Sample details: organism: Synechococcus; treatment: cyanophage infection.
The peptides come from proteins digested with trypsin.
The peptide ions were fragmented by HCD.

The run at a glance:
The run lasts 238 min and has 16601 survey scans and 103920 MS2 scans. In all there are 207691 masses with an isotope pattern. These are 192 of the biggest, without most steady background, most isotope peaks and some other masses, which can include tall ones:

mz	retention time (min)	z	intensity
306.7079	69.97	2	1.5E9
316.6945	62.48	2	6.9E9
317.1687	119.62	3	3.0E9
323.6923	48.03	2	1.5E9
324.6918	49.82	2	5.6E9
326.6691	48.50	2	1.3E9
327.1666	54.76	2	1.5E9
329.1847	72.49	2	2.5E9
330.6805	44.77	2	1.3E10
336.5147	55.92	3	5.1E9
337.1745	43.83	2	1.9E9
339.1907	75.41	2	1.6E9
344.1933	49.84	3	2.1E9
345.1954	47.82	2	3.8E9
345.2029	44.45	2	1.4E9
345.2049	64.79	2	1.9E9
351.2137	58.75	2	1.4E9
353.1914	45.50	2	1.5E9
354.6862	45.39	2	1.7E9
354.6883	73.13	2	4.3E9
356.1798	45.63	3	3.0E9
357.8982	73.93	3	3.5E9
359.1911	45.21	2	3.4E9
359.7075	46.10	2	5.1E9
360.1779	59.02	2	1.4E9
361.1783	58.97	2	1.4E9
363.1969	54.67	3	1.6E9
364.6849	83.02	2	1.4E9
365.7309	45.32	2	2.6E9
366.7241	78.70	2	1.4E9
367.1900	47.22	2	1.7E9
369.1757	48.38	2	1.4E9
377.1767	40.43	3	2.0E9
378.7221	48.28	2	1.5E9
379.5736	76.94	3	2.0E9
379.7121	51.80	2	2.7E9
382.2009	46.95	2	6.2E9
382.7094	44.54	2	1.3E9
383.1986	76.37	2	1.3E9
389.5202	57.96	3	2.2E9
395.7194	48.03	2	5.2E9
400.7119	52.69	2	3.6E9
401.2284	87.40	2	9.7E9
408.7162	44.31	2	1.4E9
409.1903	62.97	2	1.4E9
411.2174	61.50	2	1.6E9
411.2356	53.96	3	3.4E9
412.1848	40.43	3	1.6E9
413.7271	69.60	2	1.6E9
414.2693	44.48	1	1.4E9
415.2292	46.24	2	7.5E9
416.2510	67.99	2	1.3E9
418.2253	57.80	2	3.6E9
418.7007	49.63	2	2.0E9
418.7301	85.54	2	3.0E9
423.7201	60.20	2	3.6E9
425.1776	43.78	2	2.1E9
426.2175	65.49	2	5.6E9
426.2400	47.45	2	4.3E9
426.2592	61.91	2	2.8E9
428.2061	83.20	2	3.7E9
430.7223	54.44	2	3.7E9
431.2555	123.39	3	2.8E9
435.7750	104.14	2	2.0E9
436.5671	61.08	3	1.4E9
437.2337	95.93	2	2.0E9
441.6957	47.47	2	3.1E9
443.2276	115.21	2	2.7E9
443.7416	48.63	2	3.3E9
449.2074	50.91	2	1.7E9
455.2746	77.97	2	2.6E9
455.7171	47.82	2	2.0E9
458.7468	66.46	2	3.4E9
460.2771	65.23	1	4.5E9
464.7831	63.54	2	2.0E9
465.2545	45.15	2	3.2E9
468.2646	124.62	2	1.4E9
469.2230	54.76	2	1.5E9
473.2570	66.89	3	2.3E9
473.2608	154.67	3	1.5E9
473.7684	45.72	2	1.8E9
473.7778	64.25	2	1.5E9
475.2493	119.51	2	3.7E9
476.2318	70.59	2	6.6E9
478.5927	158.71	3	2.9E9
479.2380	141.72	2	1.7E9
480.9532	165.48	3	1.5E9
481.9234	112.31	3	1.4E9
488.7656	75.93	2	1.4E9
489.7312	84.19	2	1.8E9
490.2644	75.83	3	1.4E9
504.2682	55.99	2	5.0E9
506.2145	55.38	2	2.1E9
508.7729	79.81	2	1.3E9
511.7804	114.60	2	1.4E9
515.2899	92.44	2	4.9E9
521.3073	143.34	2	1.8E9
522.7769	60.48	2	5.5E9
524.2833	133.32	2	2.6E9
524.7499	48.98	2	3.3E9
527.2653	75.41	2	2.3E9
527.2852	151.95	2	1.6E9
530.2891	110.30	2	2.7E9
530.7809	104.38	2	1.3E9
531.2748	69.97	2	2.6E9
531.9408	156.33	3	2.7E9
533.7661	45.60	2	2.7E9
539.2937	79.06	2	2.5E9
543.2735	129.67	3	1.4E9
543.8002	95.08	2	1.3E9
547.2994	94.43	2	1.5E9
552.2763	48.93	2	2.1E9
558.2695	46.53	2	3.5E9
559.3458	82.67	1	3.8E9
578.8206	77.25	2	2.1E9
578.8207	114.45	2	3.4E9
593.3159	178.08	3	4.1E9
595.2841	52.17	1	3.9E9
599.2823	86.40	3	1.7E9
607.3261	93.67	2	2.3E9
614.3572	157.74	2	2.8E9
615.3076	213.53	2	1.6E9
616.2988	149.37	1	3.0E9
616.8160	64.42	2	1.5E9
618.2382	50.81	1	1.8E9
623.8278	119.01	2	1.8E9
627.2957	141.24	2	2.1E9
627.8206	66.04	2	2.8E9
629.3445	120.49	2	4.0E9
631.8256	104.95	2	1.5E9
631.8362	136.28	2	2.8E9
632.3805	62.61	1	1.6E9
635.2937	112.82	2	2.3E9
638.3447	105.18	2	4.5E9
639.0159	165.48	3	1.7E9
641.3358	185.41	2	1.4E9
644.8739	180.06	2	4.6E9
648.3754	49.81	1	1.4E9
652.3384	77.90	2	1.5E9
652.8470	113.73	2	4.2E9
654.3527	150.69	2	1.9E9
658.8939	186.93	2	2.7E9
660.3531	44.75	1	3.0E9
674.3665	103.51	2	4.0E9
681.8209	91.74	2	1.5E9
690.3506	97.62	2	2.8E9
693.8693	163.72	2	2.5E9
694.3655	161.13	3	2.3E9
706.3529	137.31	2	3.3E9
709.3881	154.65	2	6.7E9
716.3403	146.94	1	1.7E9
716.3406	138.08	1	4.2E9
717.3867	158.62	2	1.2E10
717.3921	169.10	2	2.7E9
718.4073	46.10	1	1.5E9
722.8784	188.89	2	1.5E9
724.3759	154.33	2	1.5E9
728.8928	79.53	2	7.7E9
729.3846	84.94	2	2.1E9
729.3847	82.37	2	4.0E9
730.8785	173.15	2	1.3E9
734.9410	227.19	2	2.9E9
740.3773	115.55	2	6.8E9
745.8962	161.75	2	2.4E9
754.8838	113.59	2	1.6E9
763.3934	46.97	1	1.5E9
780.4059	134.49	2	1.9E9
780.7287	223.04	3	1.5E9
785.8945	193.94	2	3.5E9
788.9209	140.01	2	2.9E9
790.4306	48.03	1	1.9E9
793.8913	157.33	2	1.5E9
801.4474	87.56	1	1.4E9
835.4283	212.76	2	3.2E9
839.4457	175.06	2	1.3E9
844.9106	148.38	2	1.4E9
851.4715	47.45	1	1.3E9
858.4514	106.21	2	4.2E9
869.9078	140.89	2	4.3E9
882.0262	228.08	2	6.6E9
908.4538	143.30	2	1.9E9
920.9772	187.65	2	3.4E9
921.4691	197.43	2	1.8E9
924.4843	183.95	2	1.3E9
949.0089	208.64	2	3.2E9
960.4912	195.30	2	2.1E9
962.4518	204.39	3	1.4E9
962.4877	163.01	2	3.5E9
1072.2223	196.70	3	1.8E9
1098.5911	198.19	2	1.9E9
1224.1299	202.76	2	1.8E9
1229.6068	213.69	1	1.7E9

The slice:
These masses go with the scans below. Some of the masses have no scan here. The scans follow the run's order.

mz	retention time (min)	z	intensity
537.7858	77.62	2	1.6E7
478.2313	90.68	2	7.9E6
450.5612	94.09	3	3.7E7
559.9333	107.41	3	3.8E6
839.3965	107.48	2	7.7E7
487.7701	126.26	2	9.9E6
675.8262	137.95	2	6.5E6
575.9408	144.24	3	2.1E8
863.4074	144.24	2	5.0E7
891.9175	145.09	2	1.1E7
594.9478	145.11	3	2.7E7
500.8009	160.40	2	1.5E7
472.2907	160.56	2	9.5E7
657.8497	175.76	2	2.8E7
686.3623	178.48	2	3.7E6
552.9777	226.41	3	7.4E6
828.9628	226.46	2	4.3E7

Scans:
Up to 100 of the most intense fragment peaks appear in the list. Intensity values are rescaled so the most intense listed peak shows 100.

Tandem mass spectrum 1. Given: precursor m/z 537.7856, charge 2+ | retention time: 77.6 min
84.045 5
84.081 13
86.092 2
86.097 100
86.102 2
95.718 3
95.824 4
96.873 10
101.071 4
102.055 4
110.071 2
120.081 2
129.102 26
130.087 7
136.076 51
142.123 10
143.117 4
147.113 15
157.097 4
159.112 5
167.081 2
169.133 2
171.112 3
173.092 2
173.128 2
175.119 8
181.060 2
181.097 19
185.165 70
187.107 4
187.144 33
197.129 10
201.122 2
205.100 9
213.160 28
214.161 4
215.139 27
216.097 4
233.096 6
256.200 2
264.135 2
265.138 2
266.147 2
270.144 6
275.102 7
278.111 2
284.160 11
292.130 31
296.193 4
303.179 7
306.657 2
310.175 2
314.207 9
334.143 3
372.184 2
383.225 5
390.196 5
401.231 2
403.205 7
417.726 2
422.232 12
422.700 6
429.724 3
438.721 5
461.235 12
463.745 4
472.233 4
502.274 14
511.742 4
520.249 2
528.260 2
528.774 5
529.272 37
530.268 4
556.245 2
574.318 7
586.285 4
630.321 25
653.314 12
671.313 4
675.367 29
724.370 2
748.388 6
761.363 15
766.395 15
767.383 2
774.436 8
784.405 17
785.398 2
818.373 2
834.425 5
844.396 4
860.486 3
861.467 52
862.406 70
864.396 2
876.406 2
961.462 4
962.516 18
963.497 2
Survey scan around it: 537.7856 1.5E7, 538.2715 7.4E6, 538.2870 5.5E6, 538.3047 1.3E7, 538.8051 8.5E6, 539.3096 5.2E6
Assignment: LVTMTPEQR
Match probability: 0.99
Also possible: none close
Identified fragments:
84.05	Imm-E-H2O
86.10	Imm-L/I
101.07	Imm-Q
102.06	Imm-E
175.12	y1
185.17	a2
213.16	b2
214.16	b2 iso1
265.14	y4²⁺
296.19	b3-H2O
303.18	y2
306.66	y5-H2O²⁺
314.21	b3
334.14	internal-TMT
372.18	y6-H2O²⁺
422.70	y7-H2O²⁺
472.23	y8-H2O²⁺
528.77	parent-H2O²⁺
529.27	y4
630.32	y5
761.36	y6
844.40	y7-H2O
862.41	y7
961.46	y8

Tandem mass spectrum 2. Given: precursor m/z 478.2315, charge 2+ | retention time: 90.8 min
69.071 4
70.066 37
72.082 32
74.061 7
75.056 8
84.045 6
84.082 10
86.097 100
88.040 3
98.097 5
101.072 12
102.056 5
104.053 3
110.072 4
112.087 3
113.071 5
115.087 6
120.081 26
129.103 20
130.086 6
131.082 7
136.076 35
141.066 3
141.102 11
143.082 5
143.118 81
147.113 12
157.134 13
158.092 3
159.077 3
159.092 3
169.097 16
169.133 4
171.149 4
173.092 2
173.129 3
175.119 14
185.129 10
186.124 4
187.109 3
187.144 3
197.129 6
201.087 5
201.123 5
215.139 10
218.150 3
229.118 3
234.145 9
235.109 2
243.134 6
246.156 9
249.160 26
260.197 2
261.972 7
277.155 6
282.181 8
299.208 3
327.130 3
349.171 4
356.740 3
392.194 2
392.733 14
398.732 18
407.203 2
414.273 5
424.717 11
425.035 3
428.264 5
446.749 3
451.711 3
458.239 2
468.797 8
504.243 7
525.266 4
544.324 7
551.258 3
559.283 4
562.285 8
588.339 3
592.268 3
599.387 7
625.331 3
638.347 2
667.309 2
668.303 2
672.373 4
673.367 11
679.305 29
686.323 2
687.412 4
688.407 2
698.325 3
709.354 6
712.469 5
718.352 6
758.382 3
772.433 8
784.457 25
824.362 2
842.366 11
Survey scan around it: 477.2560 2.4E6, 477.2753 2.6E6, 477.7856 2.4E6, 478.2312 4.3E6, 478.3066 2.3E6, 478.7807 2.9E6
Assignment: IYSGWDSK
Match probability: 0.99
Also possible: none close
Identified fragments:
84.08	Imm-K-NH3
86.10	Imm-L/I
88.04	Imm-D
129.10	y1-H2O
130.09	y1-NH3
136.08	Imm-Y
147.11	y1
159.09	Imm-W
234.15	y2
249.16	a2
277.16	b2
349.17	y3
592.27	y5
679.31	y6
824.36	y7-H2O
842.37	y7

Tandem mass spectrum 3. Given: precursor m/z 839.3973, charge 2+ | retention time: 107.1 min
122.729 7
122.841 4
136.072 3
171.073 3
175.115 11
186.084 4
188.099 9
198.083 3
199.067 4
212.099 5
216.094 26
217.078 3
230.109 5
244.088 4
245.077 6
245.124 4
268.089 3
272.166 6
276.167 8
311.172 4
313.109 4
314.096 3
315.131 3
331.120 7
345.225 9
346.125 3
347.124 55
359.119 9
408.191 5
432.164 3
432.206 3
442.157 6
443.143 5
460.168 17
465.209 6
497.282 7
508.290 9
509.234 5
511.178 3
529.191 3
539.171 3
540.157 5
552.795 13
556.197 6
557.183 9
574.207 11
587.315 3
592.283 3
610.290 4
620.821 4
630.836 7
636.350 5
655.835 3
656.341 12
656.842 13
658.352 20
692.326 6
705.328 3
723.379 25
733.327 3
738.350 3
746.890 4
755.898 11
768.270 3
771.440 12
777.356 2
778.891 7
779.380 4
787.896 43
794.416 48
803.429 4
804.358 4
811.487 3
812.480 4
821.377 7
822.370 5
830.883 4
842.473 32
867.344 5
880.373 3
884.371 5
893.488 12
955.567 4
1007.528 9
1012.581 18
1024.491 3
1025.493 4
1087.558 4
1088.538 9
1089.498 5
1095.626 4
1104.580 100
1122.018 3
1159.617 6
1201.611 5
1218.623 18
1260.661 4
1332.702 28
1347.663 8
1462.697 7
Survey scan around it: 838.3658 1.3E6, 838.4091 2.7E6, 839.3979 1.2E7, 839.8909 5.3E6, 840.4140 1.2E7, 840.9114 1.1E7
Assignment: NTDENPNVASQYGIR
Match probability: 0.99
Also possible: none close
Identified fragments:
198.08	b2-H2O
216.09	b2
245.08	internal-DE
311.17	internal-PNV
313.11	b3-H2O
314.10	b3-NH3
331.12	b3
345.23	y3
346.13	internal-TDE
359.12	internal-DEN
442.16	b4-H2O
443.14	b4-NH3
460.17	b4
508.29	y4
552.80	y10²⁺
556.20	b5-H2O
557.18	b5-NH3
574.21	b5
636.35	y5
723.38	y6
768.27	b7-NH3
794.42	y7
830.88	parent-NH3²⁺
867.34	b8-NH3
884.37	b8
893.49	y8
1007.53	y9
1087.56	y10-NH3
1104.58	y10
1201.61	y11-NH3
1218.62	y11
1347.66	y12
1462.70	y13

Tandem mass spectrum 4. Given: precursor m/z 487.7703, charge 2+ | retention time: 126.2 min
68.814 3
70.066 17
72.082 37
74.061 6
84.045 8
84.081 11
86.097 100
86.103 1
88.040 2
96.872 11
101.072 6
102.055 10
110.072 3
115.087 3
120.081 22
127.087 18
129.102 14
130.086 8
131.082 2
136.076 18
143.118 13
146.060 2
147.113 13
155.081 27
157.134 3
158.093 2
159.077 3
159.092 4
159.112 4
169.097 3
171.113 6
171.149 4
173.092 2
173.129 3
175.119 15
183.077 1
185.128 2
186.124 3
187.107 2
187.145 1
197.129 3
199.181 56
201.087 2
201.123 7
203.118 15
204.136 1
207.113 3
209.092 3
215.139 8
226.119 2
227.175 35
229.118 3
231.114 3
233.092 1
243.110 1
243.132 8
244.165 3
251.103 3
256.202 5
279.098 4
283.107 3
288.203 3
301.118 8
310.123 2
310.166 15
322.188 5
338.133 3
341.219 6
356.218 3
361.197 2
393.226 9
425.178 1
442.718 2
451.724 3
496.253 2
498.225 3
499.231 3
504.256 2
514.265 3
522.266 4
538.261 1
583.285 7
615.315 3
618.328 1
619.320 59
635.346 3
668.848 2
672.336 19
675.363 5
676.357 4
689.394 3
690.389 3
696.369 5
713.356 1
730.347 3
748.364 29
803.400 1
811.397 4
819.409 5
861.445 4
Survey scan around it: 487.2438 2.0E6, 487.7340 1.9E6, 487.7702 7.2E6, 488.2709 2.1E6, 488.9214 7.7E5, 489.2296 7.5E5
Assignment: LLEPEAFR
Match probability: 0.99
Also possible: none close
Identified fragments:
70.07	Imm-P
84.05	Imm-E-H2O
86.10	Imm-L/I
102.06	Imm-E
120.08	Imm-F
158.09	y1-NH3
173.09	internal-EA-CO
175.12	y1
183.08	internal-EA-H2O
199.18	a2
201.09	internal-EA
215.14	internal-LE-CO
227.18	b2
243.13	internal-LE
310.17	y5²⁺
322.19	y2
356.22	b3
393.23	y3
504.26	y4-H2O
522.27	y4
619.32	y5
635.35	b6-H2O
730.35	y6-H2O
748.36	y6
861.45	y7

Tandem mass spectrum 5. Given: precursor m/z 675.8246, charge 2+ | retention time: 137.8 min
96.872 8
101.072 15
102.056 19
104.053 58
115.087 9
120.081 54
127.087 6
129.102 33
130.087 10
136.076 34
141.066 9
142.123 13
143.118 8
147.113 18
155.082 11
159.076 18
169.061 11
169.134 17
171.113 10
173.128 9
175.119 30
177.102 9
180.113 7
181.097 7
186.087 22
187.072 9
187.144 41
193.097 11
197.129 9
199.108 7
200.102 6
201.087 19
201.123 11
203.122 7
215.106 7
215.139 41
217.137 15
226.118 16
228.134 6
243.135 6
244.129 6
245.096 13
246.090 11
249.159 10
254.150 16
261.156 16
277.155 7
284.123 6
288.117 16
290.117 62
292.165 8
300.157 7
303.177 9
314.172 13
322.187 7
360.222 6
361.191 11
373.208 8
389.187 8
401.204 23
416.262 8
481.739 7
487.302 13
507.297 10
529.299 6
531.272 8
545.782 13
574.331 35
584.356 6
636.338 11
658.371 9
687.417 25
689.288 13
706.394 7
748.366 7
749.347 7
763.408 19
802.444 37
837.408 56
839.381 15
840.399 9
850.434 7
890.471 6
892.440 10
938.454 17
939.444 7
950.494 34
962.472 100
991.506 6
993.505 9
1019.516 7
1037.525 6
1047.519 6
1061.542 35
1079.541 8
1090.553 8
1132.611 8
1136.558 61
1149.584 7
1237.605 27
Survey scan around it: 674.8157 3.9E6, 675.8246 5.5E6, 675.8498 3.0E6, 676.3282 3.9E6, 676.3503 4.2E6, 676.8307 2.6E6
Assignment: TGMVC[+57.0215]DLSALQR
Match probability: 0.90
Also possible: none close
Identified fragments:
101.07	Imm-Q
104.05	Imm-M
141.07	b2-H2O
159.08	b2
175.12	y1
290.12	b3
303.18	y2
361.19	a4
389.19	b4
416.26	y3
481.74	y8²⁺
487.30	y4
531.27	y9²⁺
574.33	y5
687.42	y6
802.44	y7
962.47	y8
1061.54	y9

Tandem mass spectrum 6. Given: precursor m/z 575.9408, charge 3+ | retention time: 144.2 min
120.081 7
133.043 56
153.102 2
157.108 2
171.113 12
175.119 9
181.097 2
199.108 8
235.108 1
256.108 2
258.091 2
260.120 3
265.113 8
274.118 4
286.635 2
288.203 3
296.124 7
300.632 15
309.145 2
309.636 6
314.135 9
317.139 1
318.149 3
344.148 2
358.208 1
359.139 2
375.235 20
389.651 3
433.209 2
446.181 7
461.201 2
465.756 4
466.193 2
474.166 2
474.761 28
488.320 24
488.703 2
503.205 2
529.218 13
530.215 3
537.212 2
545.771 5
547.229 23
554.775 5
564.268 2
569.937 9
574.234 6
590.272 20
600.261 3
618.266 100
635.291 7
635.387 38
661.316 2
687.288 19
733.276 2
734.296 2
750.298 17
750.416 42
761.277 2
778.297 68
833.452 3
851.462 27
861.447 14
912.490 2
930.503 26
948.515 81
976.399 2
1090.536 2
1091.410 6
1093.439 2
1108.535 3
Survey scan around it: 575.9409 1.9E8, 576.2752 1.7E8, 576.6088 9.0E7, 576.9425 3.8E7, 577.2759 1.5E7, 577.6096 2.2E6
Assignment: RC[+57.0215]ETAC[+57.0215]PTDFLSIR
Match probability: 0.99
Also possible: none close
Identified fragments:
120.08	Imm-F
133.04	Imm-C(cam)
157.11	y1-H2O
171.11	internal-PT-CO
175.12	y1
181.10	internal-PT-H2O
199.11	internal-PT
258.09	internal-C[+57.0215]P
265.11	b4-H2O²⁺
274.12	b4²⁺
288.20	y2
296.12	internal-PTD-H2O
300.63	b5-H2O²⁺
309.64	b5²⁺
314.14	internal-PTD
317.14	b2
358.21	y3-NH3
359.14	internal-C[+57.0215]PT
375.24	y3
389.65	b6²⁺
446.18	b3
461.20	internal-PTDF
465.76	y8-H2O²⁺
474.17	internal-C[+57.0215]PTD
474.76	y8²⁺
488.32	y4
488.70	b8²⁺
529.22	b4-H2O
537.21	b9-H2O²⁺
545.77	y9-H2O²⁺
547.23	b4
554.78	y9²⁺
569.94	parent-H2O³⁺
590.27	a5
600.26	b5-H2O
618.27	b5
635.39	y5
661.32	internal-PTDFLS
750.30	a6
750.42	y6
761.28	b6-NH3
778.30	b6
833.45	y7-H2O
851.46	y7
930.50	y8-H2O
948.52	y8
976.40	b8
1090.54	y9-H2O

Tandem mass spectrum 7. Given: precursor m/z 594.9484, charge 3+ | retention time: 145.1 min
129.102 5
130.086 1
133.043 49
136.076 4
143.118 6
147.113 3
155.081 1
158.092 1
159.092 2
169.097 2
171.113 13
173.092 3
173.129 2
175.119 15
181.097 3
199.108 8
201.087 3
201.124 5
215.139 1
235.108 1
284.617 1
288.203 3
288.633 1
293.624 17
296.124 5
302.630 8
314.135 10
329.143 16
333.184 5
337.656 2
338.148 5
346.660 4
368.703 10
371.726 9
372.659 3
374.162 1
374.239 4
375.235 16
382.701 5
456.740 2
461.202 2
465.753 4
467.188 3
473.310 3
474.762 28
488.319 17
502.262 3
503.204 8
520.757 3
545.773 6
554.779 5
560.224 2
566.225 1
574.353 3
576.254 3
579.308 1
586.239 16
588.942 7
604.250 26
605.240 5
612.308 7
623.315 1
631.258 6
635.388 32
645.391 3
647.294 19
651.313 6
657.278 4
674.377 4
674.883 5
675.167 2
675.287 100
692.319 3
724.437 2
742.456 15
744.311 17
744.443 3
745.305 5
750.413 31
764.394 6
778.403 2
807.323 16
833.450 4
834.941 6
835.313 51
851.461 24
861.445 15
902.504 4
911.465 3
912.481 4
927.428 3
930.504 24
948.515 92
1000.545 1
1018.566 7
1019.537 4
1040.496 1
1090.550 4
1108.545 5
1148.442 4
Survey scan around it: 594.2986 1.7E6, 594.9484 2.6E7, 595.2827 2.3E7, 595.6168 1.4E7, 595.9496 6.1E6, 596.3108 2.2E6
Compared with scan 6, this peptide measures about 57.02 Da heavier. The peaks in common include scan 6's y3, y4, y5, y6, y7, y8, y8²⁺ and y9²⁺. Shifted by that mass, divided by the ion's charge: that scan's b2 to 374.16, b3 to 503.20, b4 to 604.25, b4²⁺ to 302.63, b5 to 675.29.
Assignment: [+57.0215]-RC[+57.0215]ETAC[+57.0215]PTDFLSIR
Match probability: 0.90
Also possible: none close
Identified fragments:
133.04	Imm-C(cam)
155.08	internal-TA-H2O
158.09	y1-NH3
171.11	internal-PT-CO
173.09	internal-TA
173.13	internal-LS-CO
175.12	y1
181.10	internal-PT-H2O
199.11	internal-PT
201.12	internal-LS
288.20	y2
293.62	b4-H2O²⁺
296.12	internal-PTD-H2O
302.63	b4²⁺
314.14	internal-PTD
329.14	b5-H2O²⁺
338.15	b5²⁺
374.16	b2
375.24	y3
461.20	internal-PTDF
465.75	y8-H2O²⁺
474.76	y8²⁺
488.32	y4
503.20	b3
545.77	y9-H2O²⁺
554.78	y9²⁺
576.25	a4
586.24	b4-H2O
588.94	parent-H2O³⁺
604.25	b4
635.39	y5
647.29	a5
657.28	b5-H2O
675.29	b5
750.41	y6
807.32	a6
833.45	y7-H2O
835.31	b6
851.46	y7
930.50	y8-H2O
948.52	y8
1108.55	y9
1148.44	b9

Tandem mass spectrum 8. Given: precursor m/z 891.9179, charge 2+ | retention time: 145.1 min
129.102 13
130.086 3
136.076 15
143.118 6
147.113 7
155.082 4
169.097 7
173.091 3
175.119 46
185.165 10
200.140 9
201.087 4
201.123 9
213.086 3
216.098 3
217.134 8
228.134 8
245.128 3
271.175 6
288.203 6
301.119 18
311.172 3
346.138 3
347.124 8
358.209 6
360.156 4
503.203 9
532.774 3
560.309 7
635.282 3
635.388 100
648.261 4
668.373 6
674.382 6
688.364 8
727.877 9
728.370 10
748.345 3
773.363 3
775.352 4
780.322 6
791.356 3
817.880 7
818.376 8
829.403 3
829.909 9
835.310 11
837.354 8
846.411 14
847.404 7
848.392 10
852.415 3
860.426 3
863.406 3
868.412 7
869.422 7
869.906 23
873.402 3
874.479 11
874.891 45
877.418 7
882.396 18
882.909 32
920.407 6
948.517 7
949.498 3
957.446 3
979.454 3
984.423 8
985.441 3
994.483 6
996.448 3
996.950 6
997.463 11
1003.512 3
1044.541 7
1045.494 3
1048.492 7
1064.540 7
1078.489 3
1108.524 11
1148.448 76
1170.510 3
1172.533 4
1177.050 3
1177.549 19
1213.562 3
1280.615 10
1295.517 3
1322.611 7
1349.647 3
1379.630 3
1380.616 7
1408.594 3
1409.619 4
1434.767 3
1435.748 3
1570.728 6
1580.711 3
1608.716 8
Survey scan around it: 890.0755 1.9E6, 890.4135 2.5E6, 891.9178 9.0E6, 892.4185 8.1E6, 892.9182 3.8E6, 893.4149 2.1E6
Assignment: [+57.0215]-RC[+57.0215]ETAC[+57.0215]PTDFLSIR
Match probability: 0.45
Also possible: RC[+57.0215]E[+57.0215]TAC[+57.0215]PTDFLSIR 0.25
The doubt is over which residue is modified.
Identified fragments under the best match:
175.12	y1
271.18	y2-NH3
288.20	y2
358.21	y3-NH3
503.20	b3
635.39	y5
648.26	b10²⁺
835.31	b6
882.91	parent-H2O²⁺
948.52	y8
1148.45	b9
1295.52	b10
1408.59	b11
1580.71	a13
1608.72	b13

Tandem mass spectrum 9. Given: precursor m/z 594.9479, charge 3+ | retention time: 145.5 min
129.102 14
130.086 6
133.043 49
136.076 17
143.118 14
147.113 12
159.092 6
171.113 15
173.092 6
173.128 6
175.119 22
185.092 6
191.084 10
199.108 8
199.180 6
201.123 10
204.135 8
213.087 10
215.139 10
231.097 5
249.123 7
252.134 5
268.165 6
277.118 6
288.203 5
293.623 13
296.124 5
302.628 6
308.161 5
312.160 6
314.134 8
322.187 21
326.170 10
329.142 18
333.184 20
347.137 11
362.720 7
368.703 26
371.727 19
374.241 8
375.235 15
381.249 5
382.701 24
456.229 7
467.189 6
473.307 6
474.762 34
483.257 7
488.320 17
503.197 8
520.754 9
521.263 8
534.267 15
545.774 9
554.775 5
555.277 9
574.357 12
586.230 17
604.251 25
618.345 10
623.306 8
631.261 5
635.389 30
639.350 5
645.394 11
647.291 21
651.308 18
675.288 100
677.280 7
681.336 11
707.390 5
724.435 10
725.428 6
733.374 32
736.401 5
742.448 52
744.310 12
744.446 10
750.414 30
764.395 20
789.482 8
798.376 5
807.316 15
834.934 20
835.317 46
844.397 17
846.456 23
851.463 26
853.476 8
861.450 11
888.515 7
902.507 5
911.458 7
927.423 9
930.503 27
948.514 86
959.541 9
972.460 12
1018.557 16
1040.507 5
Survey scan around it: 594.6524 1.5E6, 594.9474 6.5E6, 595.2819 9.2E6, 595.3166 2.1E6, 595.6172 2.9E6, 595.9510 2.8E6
Same precursor as scan 7 and at about the same time. The peaks in common include scan 7's y3, y4, y5, y6, y7, y8, y8²⁺ and y9²⁺.
Assignment: [+57.0215]-RC[+57.0215]ETAC[+57.0215]PTDFLSIR
Match probability: 0.70
Also possible: none close
Identified fragments:
133.04	Imm-C(cam)
175.12	y1
288.20	y2
293.62	b4-H2O²⁺
296.12	internal-PTD-H2O
302.63	b4²⁺
314.13	internal-PTD
329.14	b5-H2O²⁺
375.24	y3
474.76	y8²⁺
488.32	y4
545.77	y9-H2O²⁺
554.78	y9²⁺
604.25	b4
635.39	y5
647.29	a5
675.29	b5
750.41	y6
835.32	b6
851.46	y7
930.50	y8-H2O
948.51	y8

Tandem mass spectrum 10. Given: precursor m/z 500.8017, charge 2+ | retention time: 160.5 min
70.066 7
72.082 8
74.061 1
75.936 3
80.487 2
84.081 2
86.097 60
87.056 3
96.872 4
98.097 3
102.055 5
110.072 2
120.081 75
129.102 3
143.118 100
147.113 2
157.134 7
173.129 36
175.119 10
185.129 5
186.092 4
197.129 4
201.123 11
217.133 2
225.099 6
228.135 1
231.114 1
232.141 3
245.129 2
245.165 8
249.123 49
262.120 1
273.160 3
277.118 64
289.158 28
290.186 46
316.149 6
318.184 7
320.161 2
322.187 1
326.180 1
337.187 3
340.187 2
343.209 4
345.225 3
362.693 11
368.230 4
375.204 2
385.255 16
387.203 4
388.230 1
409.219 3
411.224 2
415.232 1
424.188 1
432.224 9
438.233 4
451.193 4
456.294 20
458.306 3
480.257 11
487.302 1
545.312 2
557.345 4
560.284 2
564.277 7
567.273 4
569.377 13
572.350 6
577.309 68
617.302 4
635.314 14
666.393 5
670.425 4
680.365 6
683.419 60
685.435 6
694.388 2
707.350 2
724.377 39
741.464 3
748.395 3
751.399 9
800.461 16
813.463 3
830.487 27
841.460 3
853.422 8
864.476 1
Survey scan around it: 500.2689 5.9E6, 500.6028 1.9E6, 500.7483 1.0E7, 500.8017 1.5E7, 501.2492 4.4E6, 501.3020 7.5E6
Assignment: [+57.0215]-LFNLAPLR
Match probability: 0.85
Also possible: none close
Identified fragments:
70.07	Imm-P
86.10	Imm-L/I
87.06	Imm-N
120.08	Imm-F
143.12	a1
157.13	internal-LA-CO
175.12	y1
185.13	internal-LA
228.14	internal-NL
262.12	internal-FN
290.19	a2
318.18	b2
368.23	y3-NH3
375.20	internal-FNL
385.26	y3
432.22	b3
456.29	y4
545.31	b4
569.38	y5
666.39	y6-NH3
683.42	y6
813.46	y7-NH3
830.49	y7

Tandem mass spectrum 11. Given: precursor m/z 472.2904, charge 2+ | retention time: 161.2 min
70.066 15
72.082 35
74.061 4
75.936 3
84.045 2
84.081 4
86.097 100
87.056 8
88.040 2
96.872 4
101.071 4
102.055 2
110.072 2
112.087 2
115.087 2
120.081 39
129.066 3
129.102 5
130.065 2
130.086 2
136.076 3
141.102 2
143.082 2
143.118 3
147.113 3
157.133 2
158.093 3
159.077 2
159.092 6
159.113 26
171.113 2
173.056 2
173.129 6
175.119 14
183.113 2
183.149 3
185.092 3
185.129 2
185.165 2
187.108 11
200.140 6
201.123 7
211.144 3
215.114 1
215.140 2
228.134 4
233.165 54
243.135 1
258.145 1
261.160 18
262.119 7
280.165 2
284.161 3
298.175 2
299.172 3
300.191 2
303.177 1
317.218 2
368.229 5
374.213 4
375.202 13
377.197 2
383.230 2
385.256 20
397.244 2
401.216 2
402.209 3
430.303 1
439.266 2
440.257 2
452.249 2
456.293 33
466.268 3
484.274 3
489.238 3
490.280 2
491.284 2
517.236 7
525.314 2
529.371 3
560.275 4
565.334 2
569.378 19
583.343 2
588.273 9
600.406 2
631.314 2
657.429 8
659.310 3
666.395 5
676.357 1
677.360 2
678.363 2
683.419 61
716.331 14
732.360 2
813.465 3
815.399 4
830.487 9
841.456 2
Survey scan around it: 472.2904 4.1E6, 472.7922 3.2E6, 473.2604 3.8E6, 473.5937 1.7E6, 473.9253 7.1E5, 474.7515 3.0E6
Relative to scan 10, the neutral mass is about 57.02 Da lighter. Recurring here: scan 10's y1, y3, y4, y5, y6 and y7. Shifted by that mass: scan 10's b2 to 261.16, b3 to 375.20.
Assignment: LFNLAPLR
Match probability: 0.99
Also possible: none close
Identified fragments:
70.07	Imm-P
86.10	Imm-L/I
87.06	Imm-N
112.09	Imm-R-NH3
120.08	Imm-F
157.13	internal-LA-CO
158.09	y1-NH3
175.12	y1
183.15	internal-PL-CO
185.13	internal-LA
200.14	internal-NL-CO
211.14	internal-PL
228.13	internal-NL
233.17	a2
261.16	b2
262.12	internal-FN
299.17	internal-NLA
368.23	y3-NH3
375.20	b3
385.26	y3
439.27	y4-NH3
456.29	y4
569.38	y5
666.40	y6-NH3
683.42	y6
813.47	y7-NH3
830.49	y7

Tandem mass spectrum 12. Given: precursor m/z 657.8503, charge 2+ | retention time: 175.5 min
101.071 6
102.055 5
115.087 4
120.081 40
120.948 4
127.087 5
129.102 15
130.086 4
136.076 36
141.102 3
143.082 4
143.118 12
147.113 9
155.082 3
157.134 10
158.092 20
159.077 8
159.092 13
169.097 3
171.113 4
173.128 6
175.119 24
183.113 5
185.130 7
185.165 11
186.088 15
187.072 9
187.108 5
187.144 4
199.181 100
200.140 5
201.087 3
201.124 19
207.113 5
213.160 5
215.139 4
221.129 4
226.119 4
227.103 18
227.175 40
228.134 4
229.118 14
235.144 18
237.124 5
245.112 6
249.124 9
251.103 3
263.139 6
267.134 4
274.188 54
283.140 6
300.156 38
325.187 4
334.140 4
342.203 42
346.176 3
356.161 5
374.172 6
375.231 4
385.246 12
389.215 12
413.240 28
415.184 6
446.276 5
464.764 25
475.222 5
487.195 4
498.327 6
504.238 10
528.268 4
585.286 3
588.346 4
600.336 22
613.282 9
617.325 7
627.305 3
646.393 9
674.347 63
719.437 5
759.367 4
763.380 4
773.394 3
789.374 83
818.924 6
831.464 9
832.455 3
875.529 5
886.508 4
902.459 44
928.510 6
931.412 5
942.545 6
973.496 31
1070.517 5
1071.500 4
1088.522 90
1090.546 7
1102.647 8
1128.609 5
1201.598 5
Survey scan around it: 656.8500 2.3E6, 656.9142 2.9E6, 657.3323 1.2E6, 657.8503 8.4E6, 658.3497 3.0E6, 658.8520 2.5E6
Assignment: LLDALDGLDDVR
Match probability: 0.99
Also possible: none close
Identified fragments:
143.12	internal-GL-CO
157.13	internal-AL-CO
158.09	y1-NH3
159.08	internal-DA-CO
171.11	internal-GL
175.12	y1
185.13	internal-AL
187.07	internal-DA
199.18	a2
201.12	internal-LD-CO
227.18	b2
229.12	internal-LD
274.19	y2
300.16	internal-LDA
342.20	b3
385.25	a4
389.22	y3
413.24	b4
415.18	internal-DALD
504.24	y4
617.33	y5
674.35	y6
789.37	y7
902.46	y8
973.50	y9
1070.52	y10-H2O
1071.50	y10-NH3
1088.52	y10
1201.60	y11

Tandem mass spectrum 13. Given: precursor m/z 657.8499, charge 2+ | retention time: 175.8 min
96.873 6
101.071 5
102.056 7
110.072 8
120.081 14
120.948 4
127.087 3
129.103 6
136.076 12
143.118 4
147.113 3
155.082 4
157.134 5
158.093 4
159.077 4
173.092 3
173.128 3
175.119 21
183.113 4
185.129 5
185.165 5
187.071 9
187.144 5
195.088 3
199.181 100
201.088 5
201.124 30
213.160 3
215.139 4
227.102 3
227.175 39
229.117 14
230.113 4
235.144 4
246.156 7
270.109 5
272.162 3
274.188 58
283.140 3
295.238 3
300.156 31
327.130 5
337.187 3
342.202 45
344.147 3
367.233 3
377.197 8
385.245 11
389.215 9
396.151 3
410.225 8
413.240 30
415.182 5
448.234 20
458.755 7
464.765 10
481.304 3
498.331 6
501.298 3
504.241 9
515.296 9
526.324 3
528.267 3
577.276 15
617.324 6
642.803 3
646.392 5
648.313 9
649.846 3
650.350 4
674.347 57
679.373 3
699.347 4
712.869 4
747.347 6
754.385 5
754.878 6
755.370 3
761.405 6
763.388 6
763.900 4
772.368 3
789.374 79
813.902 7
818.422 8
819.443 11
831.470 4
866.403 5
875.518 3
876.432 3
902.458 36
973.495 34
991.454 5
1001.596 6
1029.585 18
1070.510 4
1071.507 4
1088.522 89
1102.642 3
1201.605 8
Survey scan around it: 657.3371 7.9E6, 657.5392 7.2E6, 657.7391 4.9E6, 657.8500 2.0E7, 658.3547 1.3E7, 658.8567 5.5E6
The same precursor as scan 12 and at about the same time. Shared peaks include that scan's y4, y5, y6, y7, y8, y9, y10 and y11.
Assignment: LLDALDGLDDVR
Match probability: 0.99
Also possible: none close
Identified fragments:
157.13	internal-AL-CO
158.09	y1-NH3
159.08	internal-DA-CO
175.12	y1
185.13	internal-AL
187.07	internal-DA
199.18	a2
201.12	internal-LD-CO
227.18	b2
229.12	internal-LD
274.19	y2
300.16	internal-LDA
342.20	b3
344.15	internal-LDD
385.25	a4
389.22	y3
413.24	b4
415.18	internal-DALD
498.33	a5
504.24	y4
526.32	b5
617.32	y5
674.35	y6
789.37	y7
902.46	y8
973.50	y9
1070.51	y10-H2O
1071.51	y10-H2O iso1
1088.52	y10
1201.61	y11

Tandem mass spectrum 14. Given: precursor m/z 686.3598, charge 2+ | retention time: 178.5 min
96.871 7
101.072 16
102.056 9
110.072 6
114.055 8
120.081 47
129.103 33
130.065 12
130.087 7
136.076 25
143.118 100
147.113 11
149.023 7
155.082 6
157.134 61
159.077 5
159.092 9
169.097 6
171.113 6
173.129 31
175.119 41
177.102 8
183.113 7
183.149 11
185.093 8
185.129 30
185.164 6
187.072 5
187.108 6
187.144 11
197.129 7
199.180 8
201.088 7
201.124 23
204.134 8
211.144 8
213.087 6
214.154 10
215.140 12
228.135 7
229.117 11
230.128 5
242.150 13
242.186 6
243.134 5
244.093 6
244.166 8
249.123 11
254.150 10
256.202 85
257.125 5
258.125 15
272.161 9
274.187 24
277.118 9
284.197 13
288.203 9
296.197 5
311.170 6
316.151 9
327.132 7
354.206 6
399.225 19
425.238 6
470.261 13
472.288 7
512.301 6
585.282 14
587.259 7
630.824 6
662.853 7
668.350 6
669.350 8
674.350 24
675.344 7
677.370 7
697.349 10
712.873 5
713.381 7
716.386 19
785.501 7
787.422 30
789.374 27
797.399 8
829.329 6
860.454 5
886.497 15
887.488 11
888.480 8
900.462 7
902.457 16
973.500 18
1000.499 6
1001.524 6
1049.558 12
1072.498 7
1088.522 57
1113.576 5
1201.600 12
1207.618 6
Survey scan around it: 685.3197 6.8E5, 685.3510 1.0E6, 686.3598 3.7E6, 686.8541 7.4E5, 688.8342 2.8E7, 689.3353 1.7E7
Relative to scan 12, the neutral mass is about 57.02 Da heavier. Recurring here: scan 12's y1, y2, y6, y7, y8, y9, y10 and y11. Shifted by that mass: that scan's b2 to 284.20, b3 to 399.23, b4 to 470.26.
Assignment: [+57.0215]-LLDALDGLDDVR
Match probability: 0.85
Also possible: none close
Identified fragments:
143.12	a1
171.11	b1
175.12	y1
256.20	a2
274.19	y2
284.20	b2
399.23	b3
470.26	b4
674.35	y6
789.37	y7
902.46	y8
973.50	y9
1088.52	y10
1201.60	y11

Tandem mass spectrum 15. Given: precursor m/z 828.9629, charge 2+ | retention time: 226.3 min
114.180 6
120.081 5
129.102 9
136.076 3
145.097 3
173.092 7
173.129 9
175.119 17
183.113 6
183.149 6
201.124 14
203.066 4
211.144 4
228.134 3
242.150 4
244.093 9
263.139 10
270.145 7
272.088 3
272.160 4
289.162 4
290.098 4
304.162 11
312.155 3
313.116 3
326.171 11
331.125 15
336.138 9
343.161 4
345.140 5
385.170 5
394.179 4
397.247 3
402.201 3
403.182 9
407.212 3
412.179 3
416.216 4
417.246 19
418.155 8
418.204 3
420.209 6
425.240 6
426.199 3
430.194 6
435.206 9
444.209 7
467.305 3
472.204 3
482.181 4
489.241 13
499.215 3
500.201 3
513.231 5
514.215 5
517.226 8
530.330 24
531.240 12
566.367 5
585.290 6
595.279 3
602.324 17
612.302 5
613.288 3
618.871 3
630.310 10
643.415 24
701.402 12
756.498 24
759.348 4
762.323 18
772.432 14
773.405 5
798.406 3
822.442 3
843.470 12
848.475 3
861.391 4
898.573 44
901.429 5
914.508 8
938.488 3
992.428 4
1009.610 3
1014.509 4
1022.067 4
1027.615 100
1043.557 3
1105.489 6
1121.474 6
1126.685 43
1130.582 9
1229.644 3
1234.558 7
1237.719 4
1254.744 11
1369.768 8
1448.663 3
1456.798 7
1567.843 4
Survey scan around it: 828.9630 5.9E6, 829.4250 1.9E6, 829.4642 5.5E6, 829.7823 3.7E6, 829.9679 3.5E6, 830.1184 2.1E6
Assignment: LSSDQVEAALLLLER
Match probability: 0.99
Also possible: none close
Identified fragments:
173.13	a2
175.12	y1
183.11	b2-H2O
201.12	b2
203.07	internal-SD
228.13	internal-QV
244.09	internal-DQ
270.15	b3-H2O
272.09	internal-SSD-H2O
290.10	internal-SSD
304.16	y2
313.12	internal-SDQ-H2O
331.13	internal-SDQ
343.16	internal-DQV
385.17	b4-H2O
403.18	b4
417.25	y3
418.16	internal-SSDQ
430.19	internal-SDQV
472.20	internal-DQVE
513.23	b5-H2O
514.22	b5-NH3
530.33	y4
531.24	b5
612.30	b6-H2O
613.29	b6-NH3
618.87	y11-H2O²⁺
630.31	b6
643.42	y5
756.50	y6
759.35	b7
898.57	y8
901.43	b9
1009.61	y9-H2O
1014.51	b10
1027.62	y9
1126.69	y10
1237.72	y11-NH3
1254.74	y11
1369.77	y12
1456.80	y13

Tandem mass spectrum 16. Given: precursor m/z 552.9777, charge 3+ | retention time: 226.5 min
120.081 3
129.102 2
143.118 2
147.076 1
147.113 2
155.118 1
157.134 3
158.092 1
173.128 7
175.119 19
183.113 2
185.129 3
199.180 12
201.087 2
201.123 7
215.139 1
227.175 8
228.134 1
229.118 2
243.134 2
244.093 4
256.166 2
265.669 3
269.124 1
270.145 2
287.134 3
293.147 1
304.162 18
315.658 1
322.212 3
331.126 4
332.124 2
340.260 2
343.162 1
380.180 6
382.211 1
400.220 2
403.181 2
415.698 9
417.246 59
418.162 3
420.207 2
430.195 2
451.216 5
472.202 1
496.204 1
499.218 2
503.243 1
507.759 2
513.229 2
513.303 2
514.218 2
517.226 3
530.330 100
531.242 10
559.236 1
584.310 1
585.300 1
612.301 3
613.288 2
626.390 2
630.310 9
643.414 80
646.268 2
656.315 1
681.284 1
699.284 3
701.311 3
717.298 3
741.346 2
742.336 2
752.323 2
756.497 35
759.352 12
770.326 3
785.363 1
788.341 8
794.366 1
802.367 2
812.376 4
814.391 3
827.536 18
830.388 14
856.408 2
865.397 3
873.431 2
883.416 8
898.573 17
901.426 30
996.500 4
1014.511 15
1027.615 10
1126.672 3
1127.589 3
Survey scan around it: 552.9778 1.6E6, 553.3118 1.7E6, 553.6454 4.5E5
The same neutral mass as scan 15, in a different charge state and at about the same time. The peaks in common include that scan's y1, y2, y3, y4, y5, y6, y8 and y9.
Assignment: LSSDQVEAALLLLER
Match probability: 0.99
Also possible: none close
Identified fragments:
157.13	internal-AL-CO
158.09	y1-NH3
173.13	a2
175.12	y1
183.11	b2-H2O
185.13	internal-AL
199.18	internal-LL-CO
201.09	internal-EA
201.12	b2
215.14	internal-LE-CO
227.18	internal-LL
228.13	internal-QV
229.12	internal-VE
243.13	internal-LE
244.09	internal-DQ
256.17	internal-AAL
265.67	y4²⁺
270.15	b3-H2O
287.13	y2-NH3
304.16	y2
322.21	y5²⁺
331.13	internal-SDQ
340.26	internal-LLL
343.16	internal-DQV
400.22	y3-NH3
403.18	b4
417.25	y3
430.20	internal-SDQV
472.20	internal-DQVE
503.24	a5
513.23	b5-H2O
513.30	y4-NH3
514.22	b5-NH3
530.33	y4
531.24	b5
612.30	b6-H2O
613.29	b6-NH3
626.39	y5-NH3
630.31	b6
643.41	y5
741.35	b7-H2O
756.50	y6
759.35	b7
812.38	b8-H2O
827.54	y7
830.39	b8
873.43	a9
883.42	b9-H2O
898.57	y8
901.43	b9
996.50	b10-H2O
1014.51	b10
1027.62	y9
1127.59	b11

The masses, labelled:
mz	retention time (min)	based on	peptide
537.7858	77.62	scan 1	LVTMTPEQR
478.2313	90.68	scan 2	IYSGWDSK
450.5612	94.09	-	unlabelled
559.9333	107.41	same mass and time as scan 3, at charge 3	NTDENPNVASQYGIR
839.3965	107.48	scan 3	NTDENPNVASQYGIR
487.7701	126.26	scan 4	LLEPEAFR
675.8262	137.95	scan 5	TGMVC[+57.0215]DLSALQR
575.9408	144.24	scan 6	RC[+57.0215]ETAC[+57.0215]PTDFLSIR
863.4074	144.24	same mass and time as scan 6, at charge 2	RC[+57.0215]ETAC[+57.0215]PTDFLSIR
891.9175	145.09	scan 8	[+57.0215]-RC[+57.0215]ETAC[+57.0215]PTDFLSIR (only a guess)
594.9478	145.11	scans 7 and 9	[+57.0215]-RC[+57.0215]ETAC[+57.0215]PTDFLSIR
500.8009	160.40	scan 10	[+57.0215]-LFNLAPLR
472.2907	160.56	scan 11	LFNLAPLR
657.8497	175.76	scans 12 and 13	LLDALDGLDDVR
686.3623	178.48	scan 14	[+57.0215]-LLDALDGLDDVR
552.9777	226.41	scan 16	LSSDQVEAALLLLER
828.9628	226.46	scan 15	LSSDQVEAALLLLER